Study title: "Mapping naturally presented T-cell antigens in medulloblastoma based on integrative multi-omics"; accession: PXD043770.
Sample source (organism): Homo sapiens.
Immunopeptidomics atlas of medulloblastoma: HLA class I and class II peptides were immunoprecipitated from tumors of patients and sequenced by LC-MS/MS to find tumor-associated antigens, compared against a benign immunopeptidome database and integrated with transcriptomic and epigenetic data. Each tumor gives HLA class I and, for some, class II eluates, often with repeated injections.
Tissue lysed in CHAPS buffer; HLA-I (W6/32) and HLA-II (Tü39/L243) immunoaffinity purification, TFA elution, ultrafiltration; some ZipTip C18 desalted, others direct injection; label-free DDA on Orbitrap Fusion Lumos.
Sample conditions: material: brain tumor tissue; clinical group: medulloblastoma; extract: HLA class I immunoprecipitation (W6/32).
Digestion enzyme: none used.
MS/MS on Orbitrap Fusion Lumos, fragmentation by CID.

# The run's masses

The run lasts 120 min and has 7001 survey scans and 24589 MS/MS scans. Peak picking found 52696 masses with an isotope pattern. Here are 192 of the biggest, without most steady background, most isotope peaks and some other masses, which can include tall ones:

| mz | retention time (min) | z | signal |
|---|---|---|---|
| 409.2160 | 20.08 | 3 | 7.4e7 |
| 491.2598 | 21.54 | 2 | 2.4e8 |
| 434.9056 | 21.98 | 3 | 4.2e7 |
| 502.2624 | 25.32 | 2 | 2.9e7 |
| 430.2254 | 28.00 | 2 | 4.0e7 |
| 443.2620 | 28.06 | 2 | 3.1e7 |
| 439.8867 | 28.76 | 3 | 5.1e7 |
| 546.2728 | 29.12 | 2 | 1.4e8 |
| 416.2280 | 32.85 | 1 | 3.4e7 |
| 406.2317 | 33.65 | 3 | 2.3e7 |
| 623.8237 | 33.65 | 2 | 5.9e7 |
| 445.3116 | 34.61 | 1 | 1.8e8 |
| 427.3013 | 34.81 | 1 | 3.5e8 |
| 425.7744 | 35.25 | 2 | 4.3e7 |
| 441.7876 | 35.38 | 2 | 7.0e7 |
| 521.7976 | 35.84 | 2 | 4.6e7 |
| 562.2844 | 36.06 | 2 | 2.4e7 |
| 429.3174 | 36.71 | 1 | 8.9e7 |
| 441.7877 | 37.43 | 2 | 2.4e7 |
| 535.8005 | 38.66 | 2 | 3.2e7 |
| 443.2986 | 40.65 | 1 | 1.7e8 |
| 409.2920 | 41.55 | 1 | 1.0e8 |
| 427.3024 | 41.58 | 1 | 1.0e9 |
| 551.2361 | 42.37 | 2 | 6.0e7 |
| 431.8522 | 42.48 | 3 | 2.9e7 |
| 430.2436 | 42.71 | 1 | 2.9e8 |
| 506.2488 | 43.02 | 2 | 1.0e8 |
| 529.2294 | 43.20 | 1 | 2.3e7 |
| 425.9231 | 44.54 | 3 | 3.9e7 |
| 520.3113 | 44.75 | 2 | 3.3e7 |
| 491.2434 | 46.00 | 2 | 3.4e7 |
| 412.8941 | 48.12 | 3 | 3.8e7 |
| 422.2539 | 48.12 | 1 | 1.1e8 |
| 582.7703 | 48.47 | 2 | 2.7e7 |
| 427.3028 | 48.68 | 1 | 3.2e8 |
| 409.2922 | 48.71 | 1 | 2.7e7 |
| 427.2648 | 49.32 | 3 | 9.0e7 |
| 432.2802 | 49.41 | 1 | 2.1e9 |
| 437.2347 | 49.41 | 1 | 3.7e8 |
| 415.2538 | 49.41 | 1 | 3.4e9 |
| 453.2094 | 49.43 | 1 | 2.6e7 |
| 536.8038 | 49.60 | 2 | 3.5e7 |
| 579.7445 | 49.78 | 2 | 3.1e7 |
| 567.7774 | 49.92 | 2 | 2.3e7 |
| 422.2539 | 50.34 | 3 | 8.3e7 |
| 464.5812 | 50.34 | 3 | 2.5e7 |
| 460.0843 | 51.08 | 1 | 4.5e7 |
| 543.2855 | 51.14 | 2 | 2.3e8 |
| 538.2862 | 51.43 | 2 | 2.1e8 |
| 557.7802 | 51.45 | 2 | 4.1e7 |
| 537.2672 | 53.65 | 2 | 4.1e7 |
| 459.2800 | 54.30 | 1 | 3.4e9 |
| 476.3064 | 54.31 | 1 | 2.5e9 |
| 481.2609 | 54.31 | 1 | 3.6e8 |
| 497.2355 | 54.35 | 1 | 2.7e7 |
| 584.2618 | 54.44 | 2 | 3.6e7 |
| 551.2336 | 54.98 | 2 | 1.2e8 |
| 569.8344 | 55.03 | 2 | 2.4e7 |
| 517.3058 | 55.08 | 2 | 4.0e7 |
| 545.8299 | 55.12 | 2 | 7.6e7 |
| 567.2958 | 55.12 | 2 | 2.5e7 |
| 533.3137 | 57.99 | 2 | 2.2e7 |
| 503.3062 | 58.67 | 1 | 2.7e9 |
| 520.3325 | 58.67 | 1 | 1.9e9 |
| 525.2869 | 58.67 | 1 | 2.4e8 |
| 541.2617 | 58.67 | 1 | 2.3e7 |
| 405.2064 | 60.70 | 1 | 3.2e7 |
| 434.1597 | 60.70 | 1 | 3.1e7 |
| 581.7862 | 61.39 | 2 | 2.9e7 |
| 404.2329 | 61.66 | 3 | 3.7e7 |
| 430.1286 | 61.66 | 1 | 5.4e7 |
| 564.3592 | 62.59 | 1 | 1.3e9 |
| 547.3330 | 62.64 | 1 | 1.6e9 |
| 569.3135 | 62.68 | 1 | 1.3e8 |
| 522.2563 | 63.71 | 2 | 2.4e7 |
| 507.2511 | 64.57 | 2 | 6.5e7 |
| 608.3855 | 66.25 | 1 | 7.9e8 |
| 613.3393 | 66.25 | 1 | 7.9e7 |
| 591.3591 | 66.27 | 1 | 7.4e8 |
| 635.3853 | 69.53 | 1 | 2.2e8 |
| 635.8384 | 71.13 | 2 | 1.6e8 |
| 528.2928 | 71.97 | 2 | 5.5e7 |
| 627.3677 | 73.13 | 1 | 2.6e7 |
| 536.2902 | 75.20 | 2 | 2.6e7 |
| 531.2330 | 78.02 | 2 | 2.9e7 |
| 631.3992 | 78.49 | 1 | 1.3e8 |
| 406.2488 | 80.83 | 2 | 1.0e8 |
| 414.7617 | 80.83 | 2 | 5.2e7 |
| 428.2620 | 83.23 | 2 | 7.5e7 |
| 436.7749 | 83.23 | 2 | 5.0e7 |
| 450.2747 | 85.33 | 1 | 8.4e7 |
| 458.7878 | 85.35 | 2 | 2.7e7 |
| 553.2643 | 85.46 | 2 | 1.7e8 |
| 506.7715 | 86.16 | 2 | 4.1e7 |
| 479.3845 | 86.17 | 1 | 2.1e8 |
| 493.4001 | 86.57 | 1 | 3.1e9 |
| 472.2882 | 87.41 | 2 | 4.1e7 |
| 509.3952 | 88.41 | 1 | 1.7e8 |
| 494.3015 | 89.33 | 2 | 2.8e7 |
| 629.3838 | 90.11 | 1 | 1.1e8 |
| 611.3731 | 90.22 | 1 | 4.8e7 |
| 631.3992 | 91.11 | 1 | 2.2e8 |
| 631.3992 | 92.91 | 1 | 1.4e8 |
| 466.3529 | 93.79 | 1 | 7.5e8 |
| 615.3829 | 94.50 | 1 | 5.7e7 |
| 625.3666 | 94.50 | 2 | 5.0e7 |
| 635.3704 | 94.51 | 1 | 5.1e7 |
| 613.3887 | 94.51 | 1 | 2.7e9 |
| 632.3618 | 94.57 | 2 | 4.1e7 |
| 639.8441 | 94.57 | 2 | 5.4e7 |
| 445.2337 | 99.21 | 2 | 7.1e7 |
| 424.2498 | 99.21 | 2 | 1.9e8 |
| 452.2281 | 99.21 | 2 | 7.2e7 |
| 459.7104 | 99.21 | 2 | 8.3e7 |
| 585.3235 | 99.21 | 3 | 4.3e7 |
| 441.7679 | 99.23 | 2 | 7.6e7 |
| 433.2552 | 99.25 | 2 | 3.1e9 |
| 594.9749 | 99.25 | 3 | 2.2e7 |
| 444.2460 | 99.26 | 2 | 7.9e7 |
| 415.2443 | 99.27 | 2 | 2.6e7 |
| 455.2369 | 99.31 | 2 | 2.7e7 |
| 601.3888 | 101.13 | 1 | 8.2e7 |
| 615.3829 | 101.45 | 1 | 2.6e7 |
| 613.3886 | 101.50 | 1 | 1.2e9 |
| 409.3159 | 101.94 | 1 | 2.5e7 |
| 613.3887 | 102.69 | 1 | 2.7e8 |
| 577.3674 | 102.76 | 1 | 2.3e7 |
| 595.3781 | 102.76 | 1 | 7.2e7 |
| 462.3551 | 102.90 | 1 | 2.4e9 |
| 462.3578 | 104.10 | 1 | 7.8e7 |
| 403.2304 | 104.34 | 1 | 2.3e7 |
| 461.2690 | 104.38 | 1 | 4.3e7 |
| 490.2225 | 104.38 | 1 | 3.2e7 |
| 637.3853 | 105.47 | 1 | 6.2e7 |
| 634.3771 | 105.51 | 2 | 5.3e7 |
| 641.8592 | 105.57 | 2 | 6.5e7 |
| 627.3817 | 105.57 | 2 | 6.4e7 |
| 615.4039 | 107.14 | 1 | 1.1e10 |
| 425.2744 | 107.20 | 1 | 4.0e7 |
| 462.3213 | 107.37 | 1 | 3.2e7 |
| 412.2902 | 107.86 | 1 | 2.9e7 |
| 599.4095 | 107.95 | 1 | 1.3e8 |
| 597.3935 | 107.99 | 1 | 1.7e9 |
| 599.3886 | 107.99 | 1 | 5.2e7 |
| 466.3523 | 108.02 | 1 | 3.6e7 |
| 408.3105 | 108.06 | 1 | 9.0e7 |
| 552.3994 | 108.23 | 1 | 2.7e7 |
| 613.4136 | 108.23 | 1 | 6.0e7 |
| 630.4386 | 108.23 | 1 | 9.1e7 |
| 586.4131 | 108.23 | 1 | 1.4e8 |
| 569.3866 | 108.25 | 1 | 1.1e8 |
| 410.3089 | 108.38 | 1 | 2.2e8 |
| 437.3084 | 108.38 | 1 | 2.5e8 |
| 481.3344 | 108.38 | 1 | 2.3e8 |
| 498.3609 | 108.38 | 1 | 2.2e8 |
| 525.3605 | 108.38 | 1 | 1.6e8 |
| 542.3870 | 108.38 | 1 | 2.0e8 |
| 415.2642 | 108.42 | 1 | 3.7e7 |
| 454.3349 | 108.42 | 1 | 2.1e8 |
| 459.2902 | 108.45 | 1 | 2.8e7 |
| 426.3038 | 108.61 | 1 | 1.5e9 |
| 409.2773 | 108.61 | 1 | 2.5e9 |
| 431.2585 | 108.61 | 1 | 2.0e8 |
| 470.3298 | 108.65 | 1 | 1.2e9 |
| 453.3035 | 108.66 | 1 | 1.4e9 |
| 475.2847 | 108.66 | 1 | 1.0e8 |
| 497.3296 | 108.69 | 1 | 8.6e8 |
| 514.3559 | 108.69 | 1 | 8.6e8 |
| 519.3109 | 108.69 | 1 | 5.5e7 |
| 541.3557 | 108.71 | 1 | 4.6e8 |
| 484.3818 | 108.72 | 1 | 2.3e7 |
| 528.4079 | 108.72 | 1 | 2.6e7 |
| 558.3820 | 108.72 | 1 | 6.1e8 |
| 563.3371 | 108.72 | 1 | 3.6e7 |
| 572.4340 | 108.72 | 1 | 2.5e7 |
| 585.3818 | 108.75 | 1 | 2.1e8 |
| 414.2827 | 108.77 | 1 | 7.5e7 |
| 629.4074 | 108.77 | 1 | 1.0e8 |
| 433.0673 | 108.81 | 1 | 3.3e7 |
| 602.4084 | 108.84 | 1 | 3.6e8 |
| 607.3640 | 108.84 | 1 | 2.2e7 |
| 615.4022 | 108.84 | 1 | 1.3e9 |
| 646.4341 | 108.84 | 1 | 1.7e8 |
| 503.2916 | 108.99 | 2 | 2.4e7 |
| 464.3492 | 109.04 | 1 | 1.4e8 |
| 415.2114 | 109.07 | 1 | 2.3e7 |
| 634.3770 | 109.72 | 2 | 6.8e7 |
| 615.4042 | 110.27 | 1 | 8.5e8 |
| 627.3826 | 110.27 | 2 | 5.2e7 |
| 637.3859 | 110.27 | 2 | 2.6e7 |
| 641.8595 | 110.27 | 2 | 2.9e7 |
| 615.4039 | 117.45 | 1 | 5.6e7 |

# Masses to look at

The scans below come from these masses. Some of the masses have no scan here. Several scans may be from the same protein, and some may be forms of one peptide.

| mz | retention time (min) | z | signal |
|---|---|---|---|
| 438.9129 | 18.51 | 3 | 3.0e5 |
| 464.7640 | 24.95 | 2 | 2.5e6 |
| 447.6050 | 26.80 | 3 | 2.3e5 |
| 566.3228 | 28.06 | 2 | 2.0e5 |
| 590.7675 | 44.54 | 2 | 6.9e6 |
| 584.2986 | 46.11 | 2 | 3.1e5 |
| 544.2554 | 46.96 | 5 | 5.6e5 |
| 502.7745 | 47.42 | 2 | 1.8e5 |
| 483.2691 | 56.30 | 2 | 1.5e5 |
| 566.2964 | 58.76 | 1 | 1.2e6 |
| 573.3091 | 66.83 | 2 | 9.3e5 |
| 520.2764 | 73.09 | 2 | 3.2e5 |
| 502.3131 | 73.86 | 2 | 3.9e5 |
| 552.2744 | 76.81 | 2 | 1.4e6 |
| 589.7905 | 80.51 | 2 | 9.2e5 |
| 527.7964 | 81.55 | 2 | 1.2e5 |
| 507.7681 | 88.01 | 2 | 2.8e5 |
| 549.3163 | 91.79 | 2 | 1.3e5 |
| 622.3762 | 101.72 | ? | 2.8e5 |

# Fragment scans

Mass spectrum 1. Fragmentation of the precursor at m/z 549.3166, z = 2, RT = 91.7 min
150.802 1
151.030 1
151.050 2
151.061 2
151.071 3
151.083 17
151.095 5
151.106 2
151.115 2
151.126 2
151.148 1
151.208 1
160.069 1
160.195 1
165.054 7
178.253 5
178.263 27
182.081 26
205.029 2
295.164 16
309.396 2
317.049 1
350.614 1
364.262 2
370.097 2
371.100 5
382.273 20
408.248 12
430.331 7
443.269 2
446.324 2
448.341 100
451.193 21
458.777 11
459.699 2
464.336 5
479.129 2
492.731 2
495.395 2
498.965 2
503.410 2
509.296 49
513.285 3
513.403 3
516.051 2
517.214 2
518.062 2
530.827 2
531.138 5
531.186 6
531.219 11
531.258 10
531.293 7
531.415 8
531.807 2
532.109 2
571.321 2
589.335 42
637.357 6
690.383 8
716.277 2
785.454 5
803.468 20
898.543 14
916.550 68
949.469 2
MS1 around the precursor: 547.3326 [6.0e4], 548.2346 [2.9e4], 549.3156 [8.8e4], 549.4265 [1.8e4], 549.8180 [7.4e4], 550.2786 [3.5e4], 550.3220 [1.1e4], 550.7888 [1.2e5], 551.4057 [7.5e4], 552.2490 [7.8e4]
Assignments: 916.550 = b8, 509.296 = y4, 589.335 = b5, 182.081 = y1, 803.468 = b7, 295.164 = y2, 898.543 = b8-H2O, 408.248 = y3, 690.383 = b6, 637.357 = y5, 785.454 = b7-H2O, 571.321 = b5-H2O, 443.269 = b4-H2O
Plausible peptides:
1) VFTLQTLLY | 0.85
2) LSQFLTLIY | 0.10

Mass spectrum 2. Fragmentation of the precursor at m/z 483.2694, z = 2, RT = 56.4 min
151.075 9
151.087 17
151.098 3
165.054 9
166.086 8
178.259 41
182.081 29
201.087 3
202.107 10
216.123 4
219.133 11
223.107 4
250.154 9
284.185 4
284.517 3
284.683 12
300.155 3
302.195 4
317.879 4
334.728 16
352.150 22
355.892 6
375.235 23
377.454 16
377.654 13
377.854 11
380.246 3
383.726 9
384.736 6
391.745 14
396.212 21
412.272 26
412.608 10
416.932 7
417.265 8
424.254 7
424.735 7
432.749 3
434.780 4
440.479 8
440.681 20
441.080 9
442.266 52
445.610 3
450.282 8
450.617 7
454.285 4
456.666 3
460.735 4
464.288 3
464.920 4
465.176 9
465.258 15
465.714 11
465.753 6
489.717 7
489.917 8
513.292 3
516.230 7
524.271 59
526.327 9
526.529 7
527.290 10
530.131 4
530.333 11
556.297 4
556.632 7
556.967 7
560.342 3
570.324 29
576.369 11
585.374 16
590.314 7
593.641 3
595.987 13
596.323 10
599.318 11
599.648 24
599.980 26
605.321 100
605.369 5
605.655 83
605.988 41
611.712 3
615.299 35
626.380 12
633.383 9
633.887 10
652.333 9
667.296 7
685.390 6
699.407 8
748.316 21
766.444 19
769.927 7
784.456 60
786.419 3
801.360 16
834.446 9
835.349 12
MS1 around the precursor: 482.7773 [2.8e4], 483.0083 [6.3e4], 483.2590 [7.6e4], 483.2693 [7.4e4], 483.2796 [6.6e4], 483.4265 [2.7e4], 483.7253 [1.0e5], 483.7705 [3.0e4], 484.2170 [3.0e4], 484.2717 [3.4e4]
Assignments: 784.456 = b8, 524.271 = y4, 442.266 = b5, 570.324 = b6, 182.081 = y1, 396.212 = y3, 766.444 = b8-H2O, 424.254 = b5-H2O
Plausible peptides:
1) IATGVQTLY | 0.70
Probable co-eluting peptide: AEVDTVDAF, charge 2, m/z 483.72; its peaks: 166.086 = y1, 201.087 = b2, 300.155 = b3, 352.150 = y3, 516.230 = b5, 615.299 = b6, 667.296 = y6, 801.360 = b8

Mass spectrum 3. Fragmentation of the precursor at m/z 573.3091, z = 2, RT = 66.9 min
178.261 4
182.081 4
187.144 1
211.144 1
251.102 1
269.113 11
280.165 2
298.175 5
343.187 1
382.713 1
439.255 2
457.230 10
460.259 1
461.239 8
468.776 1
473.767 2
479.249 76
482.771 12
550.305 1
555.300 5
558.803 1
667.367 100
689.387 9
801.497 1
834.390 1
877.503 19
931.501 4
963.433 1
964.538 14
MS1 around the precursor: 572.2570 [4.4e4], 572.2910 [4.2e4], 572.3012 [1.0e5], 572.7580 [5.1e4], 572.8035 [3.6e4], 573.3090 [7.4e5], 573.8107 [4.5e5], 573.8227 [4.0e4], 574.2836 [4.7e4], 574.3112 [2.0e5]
Assignments: 667.367 = b5, 479.249 = y4, 877.503 = b7, 964.538 = b8, 482.771 = b8++, 269.113 = y2, 457.230 = b3, 689.387 = y6, 461.239 = y4-H2O, 298.175 = internal-PLS, 182.081 = y1, 439.255 = b7++, 473.767 = b8-H2O++, 280.165 = internal-PLS-H2O, 211.144 = internal-PL, 382.713 = b6++, 251.102 = y2-H2O, 343.187 = b2
Plausible peptides:
1) RWNPLPLSY | 0.99

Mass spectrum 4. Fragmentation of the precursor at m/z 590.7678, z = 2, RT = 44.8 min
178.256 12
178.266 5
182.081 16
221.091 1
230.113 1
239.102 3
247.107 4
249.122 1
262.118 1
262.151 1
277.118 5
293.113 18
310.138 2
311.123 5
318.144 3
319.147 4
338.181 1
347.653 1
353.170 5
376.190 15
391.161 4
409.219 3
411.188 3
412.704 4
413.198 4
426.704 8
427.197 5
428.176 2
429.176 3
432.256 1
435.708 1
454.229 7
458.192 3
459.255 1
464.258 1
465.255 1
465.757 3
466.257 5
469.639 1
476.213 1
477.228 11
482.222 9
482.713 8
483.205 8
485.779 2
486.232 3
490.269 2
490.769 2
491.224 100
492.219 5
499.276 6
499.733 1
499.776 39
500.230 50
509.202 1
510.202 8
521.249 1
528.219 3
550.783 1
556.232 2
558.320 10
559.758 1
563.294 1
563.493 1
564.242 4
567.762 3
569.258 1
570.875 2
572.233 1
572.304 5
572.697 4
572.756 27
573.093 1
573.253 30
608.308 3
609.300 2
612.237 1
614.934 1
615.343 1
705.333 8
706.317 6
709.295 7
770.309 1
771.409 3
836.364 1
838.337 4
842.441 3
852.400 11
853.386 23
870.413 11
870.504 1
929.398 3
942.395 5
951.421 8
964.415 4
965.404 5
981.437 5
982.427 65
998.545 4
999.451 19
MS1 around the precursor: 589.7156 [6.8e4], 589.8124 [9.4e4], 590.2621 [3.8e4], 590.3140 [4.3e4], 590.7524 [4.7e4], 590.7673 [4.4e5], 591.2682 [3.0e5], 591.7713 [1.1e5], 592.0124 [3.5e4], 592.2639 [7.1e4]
Assignments: 491.224 = b8-H2O++, 982.427 = b8-NH3, 500.230 = b8++, 853.386 = b7-NH3, 999.451 = b8, 293.113 = y2-H2O, 182.081 = y1, 870.413 = b7, 852.400 = b7-H2O, 426.704 = b7-H2O++, 951.421 = y7, 705.333 = b6-H2O, 709.295 = y5, 454.229 = b4-H2O, 706.317 = b6-NH3, 981.437 = b8-H2O, 427.197 = b7-NH3++, 353.170 = b6-H2O++, 277.118 = internal-FE, 311.123 = y2, 838.337 = y6, 391.161 = internal-NFE, 458.192 = y3, 528.219 = internal-EHNF, 609.300 = b5, 262.118 = internal-NF, 476.213 = y7++, 572.233 = y4, 230.113 = b2, 249.122 = internal-FE-CO, 435.708 = b7++
Plausible peptides:
1) QTLEHNFEY | 0.99

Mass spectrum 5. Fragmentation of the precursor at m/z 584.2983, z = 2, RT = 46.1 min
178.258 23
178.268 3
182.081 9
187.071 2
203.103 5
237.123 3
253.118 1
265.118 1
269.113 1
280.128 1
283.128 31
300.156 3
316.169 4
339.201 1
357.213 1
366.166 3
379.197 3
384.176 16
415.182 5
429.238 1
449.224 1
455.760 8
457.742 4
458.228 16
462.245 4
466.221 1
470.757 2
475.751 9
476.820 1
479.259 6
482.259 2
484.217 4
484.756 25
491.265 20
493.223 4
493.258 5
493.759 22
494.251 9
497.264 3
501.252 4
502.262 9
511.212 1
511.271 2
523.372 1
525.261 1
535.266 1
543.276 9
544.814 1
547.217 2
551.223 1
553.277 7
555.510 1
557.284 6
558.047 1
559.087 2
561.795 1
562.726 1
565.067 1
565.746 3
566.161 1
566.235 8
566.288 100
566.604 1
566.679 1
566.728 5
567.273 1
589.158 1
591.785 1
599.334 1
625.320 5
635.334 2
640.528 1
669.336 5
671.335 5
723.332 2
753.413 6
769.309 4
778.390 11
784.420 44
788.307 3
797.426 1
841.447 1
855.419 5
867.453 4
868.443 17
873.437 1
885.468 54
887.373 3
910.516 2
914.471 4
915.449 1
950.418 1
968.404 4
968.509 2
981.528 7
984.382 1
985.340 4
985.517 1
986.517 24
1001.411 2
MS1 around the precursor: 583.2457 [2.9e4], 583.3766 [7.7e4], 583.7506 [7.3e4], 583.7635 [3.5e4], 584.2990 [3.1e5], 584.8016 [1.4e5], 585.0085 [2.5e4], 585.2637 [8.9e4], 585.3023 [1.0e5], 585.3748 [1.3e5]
Assignments: 885.468 = b8, 784.420 = b7, 283.128 = y2, 484.756 = b9-H2O++, 986.517 = b9, 493.759 = b9++, 491.265 = y8++, 868.443 = y7, 384.176 = y3, 543.276 = b5, 182.081 = y1, 981.528 = y8, 753.413 = y6, 415.182 = b4, 203.103 = internal-TT, 625.320 = y5, 671.335 = b6, 867.453 = b8-H2O, 300.156 = b3, 497.264 = y4, 366.166 = y3-H2O, 968.509 = b9-H2O, 482.259 = y8-H2O++, 187.071 = b2, 265.118 = y2-H2O, 525.261 = b5-H2O, 357.213 = internal-LDK
Plausible peptides:
1) GELDKQLTTY | 0.99
Probable co-eluting peptide: AENETNEVNF, charge 2, m/z 583.75; its peaks: 280.128 = y2, 379.197 = y3, 723.332 = y6, 788.307 = b7, 887.373 = b8, 1001.411 = b9

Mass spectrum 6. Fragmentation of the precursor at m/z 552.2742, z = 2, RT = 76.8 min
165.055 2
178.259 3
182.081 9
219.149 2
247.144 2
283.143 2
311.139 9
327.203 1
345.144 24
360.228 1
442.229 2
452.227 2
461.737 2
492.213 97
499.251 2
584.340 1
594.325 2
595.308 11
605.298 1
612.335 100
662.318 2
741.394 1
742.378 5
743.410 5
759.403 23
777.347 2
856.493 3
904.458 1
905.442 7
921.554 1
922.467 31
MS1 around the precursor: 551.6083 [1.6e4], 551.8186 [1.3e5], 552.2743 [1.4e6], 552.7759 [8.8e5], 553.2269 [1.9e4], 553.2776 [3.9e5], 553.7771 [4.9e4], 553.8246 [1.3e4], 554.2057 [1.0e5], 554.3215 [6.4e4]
Assignments: 612.335 = b6, 492.213 = y3, 922.467 = b8, 345.144 = y2, 759.403 = b7, 595.308 = b6-NH3, 311.139 = internal-FY, 182.081 = y1, 905.442 = b8-NH3, 742.378 = b7-NH3, 594.325 = b6-H2O, 499.251 = b5, 283.143 = internal-FY-CO, 777.347 = y6, 662.318 = y5, 442.229 = b4, 327.203 = b3, 741.394 = b7-H2O, 605.298 = y4, 584.340 = a6, 904.458 = b8-H2O
Plausible peptides:
1) VINDGLFYY | 0.99
Probable co-eluting peptide: VFLPIHITY, charge 2, m/z 551.82; its peaks: 247.144 = b2, 360.228 = b3, 743.410 = y6, 856.493 = y7, 921.554 = b8

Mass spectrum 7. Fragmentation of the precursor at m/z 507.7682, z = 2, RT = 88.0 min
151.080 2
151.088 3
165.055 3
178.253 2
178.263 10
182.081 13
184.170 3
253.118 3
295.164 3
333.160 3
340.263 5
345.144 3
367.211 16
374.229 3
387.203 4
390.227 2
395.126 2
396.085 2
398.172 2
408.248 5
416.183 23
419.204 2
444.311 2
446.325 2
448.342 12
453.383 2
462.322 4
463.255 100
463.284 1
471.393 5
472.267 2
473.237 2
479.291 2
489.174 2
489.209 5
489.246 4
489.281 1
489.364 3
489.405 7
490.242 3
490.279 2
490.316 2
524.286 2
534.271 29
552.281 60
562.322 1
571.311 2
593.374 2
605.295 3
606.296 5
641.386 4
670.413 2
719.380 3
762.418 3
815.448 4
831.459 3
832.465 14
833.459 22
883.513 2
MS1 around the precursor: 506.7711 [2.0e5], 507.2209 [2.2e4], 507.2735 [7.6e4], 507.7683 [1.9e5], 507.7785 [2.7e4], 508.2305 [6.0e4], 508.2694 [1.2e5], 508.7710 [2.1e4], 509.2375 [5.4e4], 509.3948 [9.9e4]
Assignments: 463.255 = y4, 552.281 = b5, 534.271 = b5-H2O, 833.459 = b8, 182.081 = y1, 815.448 = b8-H2O, 762.418 = b7, 253.118 = y2, 524.286 = a5, 562.322 = y5
Plausible peptides:
1) FAFSVPLAY | 0.99

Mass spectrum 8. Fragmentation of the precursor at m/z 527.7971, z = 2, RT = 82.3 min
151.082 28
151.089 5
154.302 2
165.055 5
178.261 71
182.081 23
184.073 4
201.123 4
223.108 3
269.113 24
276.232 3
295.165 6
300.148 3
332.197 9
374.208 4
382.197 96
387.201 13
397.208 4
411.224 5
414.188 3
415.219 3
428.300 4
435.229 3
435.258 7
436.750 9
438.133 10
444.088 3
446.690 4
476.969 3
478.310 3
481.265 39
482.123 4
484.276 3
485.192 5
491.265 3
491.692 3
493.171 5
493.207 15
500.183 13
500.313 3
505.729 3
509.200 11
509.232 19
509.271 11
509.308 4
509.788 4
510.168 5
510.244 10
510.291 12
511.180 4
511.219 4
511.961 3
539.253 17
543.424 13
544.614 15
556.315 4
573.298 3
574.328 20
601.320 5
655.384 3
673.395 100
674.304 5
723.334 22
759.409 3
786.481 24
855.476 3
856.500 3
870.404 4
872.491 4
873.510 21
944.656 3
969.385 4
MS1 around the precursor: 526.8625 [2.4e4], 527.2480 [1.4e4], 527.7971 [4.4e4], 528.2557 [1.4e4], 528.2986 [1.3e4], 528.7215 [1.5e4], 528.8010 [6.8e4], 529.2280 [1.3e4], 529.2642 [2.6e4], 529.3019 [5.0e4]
Assignments: 673.395 = b6, 382.197 = y3, 481.265 = y4, 786.481 = b7, 269.113 = y2, 182.081 = y1, 873.510 = b8, 574.328 = b5, 374.208 = b3, 201.123 = internal-SL, 556.315 = b5-H2O, 655.384 = b6-H2O
Plausible peptides:
1) ILM[Oxidation]SLVLSY | 0.98

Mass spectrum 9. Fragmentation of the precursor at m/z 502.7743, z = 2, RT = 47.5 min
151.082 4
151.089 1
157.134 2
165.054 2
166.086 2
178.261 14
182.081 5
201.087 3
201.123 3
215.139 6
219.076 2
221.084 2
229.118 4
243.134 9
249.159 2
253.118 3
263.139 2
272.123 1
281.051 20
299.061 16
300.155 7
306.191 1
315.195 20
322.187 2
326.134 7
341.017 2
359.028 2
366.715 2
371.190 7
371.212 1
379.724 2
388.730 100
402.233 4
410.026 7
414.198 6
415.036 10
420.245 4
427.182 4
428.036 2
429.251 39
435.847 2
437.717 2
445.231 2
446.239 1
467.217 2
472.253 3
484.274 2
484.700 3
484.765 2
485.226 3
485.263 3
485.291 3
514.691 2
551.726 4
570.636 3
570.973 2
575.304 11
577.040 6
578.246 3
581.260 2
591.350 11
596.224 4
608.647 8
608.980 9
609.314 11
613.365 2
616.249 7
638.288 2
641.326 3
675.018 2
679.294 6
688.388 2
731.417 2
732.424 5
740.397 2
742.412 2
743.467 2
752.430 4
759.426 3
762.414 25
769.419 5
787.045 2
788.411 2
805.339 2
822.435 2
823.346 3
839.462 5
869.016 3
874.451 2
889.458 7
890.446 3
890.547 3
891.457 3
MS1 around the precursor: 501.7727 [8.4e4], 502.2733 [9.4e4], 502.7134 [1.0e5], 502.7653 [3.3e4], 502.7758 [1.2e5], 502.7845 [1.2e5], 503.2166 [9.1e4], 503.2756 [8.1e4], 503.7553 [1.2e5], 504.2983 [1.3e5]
Assignments: 762.414 = y7, 591.350 = y5, 243.134 = b2, 300.155 = b3, 414.198 = b4, 215.139 = a2, 839.462 = b8, 752.430 = b7, 891.457 = y8, 253.118 = y2, 437.717 = y8-NH3++, 166.086 = y1, 822.435 = b8-NH3
Plausible peptides:
1) IEGNPKLSF | 0.99

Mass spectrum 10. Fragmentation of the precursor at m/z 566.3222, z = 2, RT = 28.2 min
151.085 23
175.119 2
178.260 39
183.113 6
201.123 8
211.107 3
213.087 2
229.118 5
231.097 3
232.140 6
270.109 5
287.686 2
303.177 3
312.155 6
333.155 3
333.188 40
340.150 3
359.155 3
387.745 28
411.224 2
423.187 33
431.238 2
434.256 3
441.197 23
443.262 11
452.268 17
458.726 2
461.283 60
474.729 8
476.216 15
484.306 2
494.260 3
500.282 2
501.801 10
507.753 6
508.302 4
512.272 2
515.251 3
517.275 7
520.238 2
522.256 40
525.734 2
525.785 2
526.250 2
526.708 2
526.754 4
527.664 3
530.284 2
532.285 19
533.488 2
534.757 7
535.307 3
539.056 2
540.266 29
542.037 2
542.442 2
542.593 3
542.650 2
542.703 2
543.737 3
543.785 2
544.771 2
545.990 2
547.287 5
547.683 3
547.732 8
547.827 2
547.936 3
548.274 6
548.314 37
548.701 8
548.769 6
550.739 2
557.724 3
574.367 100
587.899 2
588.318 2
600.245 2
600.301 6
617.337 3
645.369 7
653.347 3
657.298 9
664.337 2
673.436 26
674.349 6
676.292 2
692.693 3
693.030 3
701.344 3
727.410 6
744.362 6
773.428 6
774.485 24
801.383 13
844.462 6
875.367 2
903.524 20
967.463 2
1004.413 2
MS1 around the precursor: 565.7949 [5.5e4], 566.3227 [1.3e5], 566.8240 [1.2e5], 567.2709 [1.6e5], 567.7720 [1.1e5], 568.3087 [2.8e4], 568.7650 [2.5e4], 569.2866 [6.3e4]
Assignments: 574.367 = y5, 461.283 = y4, 333.188 = y3, 540.266 = b5-H2O, 387.745 = y7++, 673.436 = y6, 774.485 = y7, 441.197 = b4-H2O, 903.524 = y8, 452.268 = y8++, 443.262 = y8-H2O++, 501.801 = y9++, 201.123 = a2, 232.140 = y2, 229.118 = b2, 340.150 = b3-H2O, 211.107 = b2-H2O, 231.097 = internal-ET, 653.347 = b6-H2O, 213.087 = internal-ET-H2O, 175.119 = y1, 287.686 = y5++
Plausible peptides:
1) EVETVIKTGR | 0.99

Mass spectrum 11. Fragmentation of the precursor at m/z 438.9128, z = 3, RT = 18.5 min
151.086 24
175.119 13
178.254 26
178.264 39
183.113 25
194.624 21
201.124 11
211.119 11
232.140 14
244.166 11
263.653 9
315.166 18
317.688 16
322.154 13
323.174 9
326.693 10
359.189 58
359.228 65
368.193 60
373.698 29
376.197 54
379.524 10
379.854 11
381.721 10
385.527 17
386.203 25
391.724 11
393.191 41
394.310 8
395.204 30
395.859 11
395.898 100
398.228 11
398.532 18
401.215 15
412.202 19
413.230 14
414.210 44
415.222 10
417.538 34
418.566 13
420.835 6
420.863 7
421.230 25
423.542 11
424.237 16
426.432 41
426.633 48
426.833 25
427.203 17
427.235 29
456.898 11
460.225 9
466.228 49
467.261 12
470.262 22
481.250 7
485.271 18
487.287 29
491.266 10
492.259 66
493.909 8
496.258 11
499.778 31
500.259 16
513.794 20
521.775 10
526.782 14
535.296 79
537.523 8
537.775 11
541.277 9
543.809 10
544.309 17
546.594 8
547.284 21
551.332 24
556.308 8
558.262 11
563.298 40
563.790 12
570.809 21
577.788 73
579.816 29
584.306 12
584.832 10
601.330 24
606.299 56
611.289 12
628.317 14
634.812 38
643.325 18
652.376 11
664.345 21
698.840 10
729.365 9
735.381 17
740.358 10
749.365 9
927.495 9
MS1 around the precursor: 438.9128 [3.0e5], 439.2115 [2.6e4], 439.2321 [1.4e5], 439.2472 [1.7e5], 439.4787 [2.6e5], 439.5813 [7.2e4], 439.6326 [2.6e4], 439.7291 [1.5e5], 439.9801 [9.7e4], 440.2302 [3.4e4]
Assignments: 395.898 = y10+++, 535.296 = y9-NH3++, 499.778 = y8-NH3++, 373.698 = y6++, 551.332 = b5-H2O, 194.624 = y3++, 570.809 = b10++, 500.259 = y4-NH3, 232.140 = y2, 628.317 = y5-NH3, 175.119 = y1, 201.124 = a2, 652.376 = b6-H2O, 543.809 = y9++, 584.832 = y10-NH3++, 326.693 = b6-H2O++, 927.495 = b8, 729.365 = y6-NH3, 323.174 = y5++
Plausible peptides:
1) EVARLTQERGR | 0.99

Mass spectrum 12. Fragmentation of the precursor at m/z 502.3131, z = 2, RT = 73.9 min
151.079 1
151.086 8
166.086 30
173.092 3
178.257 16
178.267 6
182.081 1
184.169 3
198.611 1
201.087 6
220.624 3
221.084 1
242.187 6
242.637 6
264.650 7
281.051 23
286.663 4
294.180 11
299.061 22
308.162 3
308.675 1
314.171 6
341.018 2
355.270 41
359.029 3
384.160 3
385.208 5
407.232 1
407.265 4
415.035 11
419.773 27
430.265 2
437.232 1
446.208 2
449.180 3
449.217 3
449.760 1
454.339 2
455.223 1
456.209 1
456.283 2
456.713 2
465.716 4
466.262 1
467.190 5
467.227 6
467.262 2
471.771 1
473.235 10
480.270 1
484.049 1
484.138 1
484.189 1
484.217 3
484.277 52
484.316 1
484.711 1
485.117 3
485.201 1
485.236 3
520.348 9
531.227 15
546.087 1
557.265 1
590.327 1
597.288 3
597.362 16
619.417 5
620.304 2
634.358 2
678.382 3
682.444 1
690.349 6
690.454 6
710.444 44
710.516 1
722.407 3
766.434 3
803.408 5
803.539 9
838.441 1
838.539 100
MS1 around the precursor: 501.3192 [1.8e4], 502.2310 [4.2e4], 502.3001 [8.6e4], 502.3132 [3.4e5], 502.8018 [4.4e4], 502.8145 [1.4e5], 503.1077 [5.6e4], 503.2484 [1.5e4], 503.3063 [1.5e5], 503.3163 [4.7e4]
Assignments: 838.539 = b8, 484.277 = b5, 710.444 = b7, 355.270 = internal-ILK, 166.086 = y1, 419.773 = b8++, 597.362 = b6, 294.180 = y2, 803.539 = y7, 520.348 = y4, 201.087 = b2, 314.171 = b3, 690.454 = y6, 242.187 = internal-LK, 385.208 = b4, 619.417 = y5, 407.265 = y3, 173.092 = a2, 454.339 = internal-VILK, 456.283 = a5, 466.262 = b5-H2O
Plausible peptides:
1) AELAVILKF | 0.99

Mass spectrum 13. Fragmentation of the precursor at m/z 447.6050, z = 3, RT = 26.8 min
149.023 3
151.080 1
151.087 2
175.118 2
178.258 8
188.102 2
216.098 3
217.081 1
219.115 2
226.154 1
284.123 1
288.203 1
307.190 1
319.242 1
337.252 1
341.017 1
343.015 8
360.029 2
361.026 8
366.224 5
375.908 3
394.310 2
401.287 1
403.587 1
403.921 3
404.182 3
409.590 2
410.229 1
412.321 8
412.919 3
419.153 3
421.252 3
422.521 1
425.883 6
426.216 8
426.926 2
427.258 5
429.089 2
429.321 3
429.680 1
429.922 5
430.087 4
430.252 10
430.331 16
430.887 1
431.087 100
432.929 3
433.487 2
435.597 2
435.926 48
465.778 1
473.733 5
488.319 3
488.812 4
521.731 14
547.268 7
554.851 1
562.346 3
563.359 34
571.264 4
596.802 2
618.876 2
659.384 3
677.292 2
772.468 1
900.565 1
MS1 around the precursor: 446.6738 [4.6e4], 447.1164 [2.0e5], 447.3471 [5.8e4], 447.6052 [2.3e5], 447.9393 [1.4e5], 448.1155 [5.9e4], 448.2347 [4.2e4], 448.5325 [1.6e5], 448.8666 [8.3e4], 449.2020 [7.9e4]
Assignments: 563.359 = y10++, 375.908 = y10+++, 216.098 = b2, 659.384 = y6, 488.319 = y4, 409.590 = y11+++, 175.118 = y1, 188.102 = a2, 401.287 = y3, 288.203 = y2, 554.851 = y10-NH3++, 772.468 = y7, 900.565 = y8
Plausible peptides:
1) NTPKKLGNSLLR | 0.90

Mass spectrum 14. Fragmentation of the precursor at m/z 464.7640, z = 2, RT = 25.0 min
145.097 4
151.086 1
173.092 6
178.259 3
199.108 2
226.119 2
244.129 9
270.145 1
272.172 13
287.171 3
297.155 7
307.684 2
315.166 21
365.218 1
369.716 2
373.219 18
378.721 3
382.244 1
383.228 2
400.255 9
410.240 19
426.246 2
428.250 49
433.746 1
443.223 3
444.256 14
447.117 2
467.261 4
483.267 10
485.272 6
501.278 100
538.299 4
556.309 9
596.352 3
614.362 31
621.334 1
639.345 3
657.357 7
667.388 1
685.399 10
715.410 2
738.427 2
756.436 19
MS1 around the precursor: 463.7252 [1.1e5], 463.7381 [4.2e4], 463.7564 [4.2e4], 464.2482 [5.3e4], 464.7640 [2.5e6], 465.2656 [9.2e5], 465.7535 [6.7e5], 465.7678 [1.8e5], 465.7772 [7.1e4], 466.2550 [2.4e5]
Assignments: 501.278 = y5, 428.250 = b5, 614.362 = y6, 315.166 = b4, 756.436 = y8, 410.240 = b5-H2O, 373.219 = y3, 444.256 = y4, 272.172 = y2, 685.399 = y7, 483.267 = y5-H2O, 556.309 = b7, 244.129 = b3, 400.255 = a5, 297.155 = b4-H2O, 657.357 = b8, 485.272 = b6, 173.092 = b2, 145.097 = a2, 538.299 = b7-H2O, 467.261 = b6-H2O, 378.721 = y8++, 639.345 = b8-H2O, 596.352 = y6-H2O, 287.171 = a4, 738.427 = y8-H2O, 369.716 = y8-H2O++, 426.246 = y4-H2O, 226.119 = b3-H2O, 199.108 = internal-TP, 307.684 = y6++, 270.145 = internal-ATP, 667.388 = y7-H2O
Plausible peptides:
1) TAAAIGATPR | 0.99

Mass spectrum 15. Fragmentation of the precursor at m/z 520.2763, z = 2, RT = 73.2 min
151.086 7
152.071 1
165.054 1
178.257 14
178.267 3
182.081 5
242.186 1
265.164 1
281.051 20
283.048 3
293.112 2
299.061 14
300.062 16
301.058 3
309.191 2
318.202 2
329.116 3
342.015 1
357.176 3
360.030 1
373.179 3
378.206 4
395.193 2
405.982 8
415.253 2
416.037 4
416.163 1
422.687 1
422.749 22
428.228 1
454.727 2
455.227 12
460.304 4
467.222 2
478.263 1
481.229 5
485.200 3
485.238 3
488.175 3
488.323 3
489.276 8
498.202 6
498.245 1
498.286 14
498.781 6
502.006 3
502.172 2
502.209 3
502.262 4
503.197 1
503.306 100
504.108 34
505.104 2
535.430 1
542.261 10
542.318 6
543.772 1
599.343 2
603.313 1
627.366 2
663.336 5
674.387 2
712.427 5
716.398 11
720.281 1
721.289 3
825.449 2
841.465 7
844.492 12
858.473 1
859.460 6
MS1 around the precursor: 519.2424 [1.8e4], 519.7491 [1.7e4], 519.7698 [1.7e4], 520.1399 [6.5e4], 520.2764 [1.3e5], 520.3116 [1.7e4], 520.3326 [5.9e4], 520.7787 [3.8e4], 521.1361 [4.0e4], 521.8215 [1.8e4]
Assignments: 542.261 = y4, 182.081 = y1, 395.193 = y3, 858.473 = b8, 242.186 = a3
Plausible peptides:
1) AVVEVFVNY | 0.90

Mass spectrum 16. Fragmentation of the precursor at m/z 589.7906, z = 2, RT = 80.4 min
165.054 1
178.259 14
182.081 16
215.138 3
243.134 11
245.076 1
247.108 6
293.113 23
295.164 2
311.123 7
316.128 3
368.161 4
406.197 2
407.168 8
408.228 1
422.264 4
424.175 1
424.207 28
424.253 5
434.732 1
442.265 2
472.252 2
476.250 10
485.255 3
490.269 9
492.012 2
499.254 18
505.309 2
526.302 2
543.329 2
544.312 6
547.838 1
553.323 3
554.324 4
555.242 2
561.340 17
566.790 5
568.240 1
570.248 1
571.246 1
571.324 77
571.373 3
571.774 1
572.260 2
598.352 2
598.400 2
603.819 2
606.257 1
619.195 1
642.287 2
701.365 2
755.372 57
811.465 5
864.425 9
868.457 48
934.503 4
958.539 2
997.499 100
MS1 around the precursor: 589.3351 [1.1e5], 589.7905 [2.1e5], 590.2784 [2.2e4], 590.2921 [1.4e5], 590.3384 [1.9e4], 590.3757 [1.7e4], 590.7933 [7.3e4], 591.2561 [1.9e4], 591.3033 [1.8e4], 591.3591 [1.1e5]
Assignments: 997.499 = b8, 755.372 = b6, 868.457 = b7, 424.207 = y3, 293.113 = y2-H2O, 499.254 = b8++, 182.081 = y1, 243.134 = internal-LE, 311.123 = y2, 934.503 = y7, 215.138 = internal-LE-CO, 642.287 = b5, 406.197 = y3-H2O, 245.076 = b2, 434.732 = b7++
Plausible peptides:
1) DEFHLILEY | 0.99

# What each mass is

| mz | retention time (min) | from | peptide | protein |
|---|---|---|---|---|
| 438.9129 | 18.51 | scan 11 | EVARLTQERGR | NUMA1 |
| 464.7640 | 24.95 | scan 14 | TAAAIGATPR | NUMA1 |
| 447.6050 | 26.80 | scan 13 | NTPKKLGNSLLR | NUMA1 |
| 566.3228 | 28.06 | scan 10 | EVETVIKTGR | UTRN |
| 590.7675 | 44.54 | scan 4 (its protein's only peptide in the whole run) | QTLEHNFEY | ZNF33A (rests on one peptide) |
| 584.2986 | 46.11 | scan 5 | GELDKQLTTY | UTRN |
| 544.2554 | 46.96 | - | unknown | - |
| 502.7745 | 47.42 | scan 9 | IEGNPKLSF | RIGI |
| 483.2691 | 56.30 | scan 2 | IATGVQTLY (uncertain) | RIGI, if the peptide is right |
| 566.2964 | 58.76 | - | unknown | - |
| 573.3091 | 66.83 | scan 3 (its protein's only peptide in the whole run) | RWNPLPLSY | SATB2 (rests on one peptide) |
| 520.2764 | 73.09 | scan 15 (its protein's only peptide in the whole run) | AVVEVFVNY | FAM171B (rests on one peptide) |
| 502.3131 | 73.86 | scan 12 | AELAVILKF | NUMA1 |
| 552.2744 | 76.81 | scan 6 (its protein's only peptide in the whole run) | VINDGLFYY | LARP1 (rests on one peptide) |
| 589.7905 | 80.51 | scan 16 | DEFHLILEY | ADPGK |
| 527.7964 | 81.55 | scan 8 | ILM[Oxidation]SLVLSY | RRN3 |
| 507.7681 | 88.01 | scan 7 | FAFSVPLAY | TCF25 |
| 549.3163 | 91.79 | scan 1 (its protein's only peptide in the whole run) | VFTLQTLLY | ZNF532 (rests on one peptide) |
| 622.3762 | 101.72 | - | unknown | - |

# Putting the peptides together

- Scans 5 and 10: 2 peptides of Utrophin (UTRN, P46939). These scans cover residues 1354-1363 and 1491-1500 of its 3433 residues.
- Scans 11, 12, 13 and 14: 4 peptides of Nuclear mitotic apparatus protein 1 (NUMA1, Q14980). These scans cover residues 125-133, 1005-1015, 2054-2065 and 2099-2108 of its 2115 residues.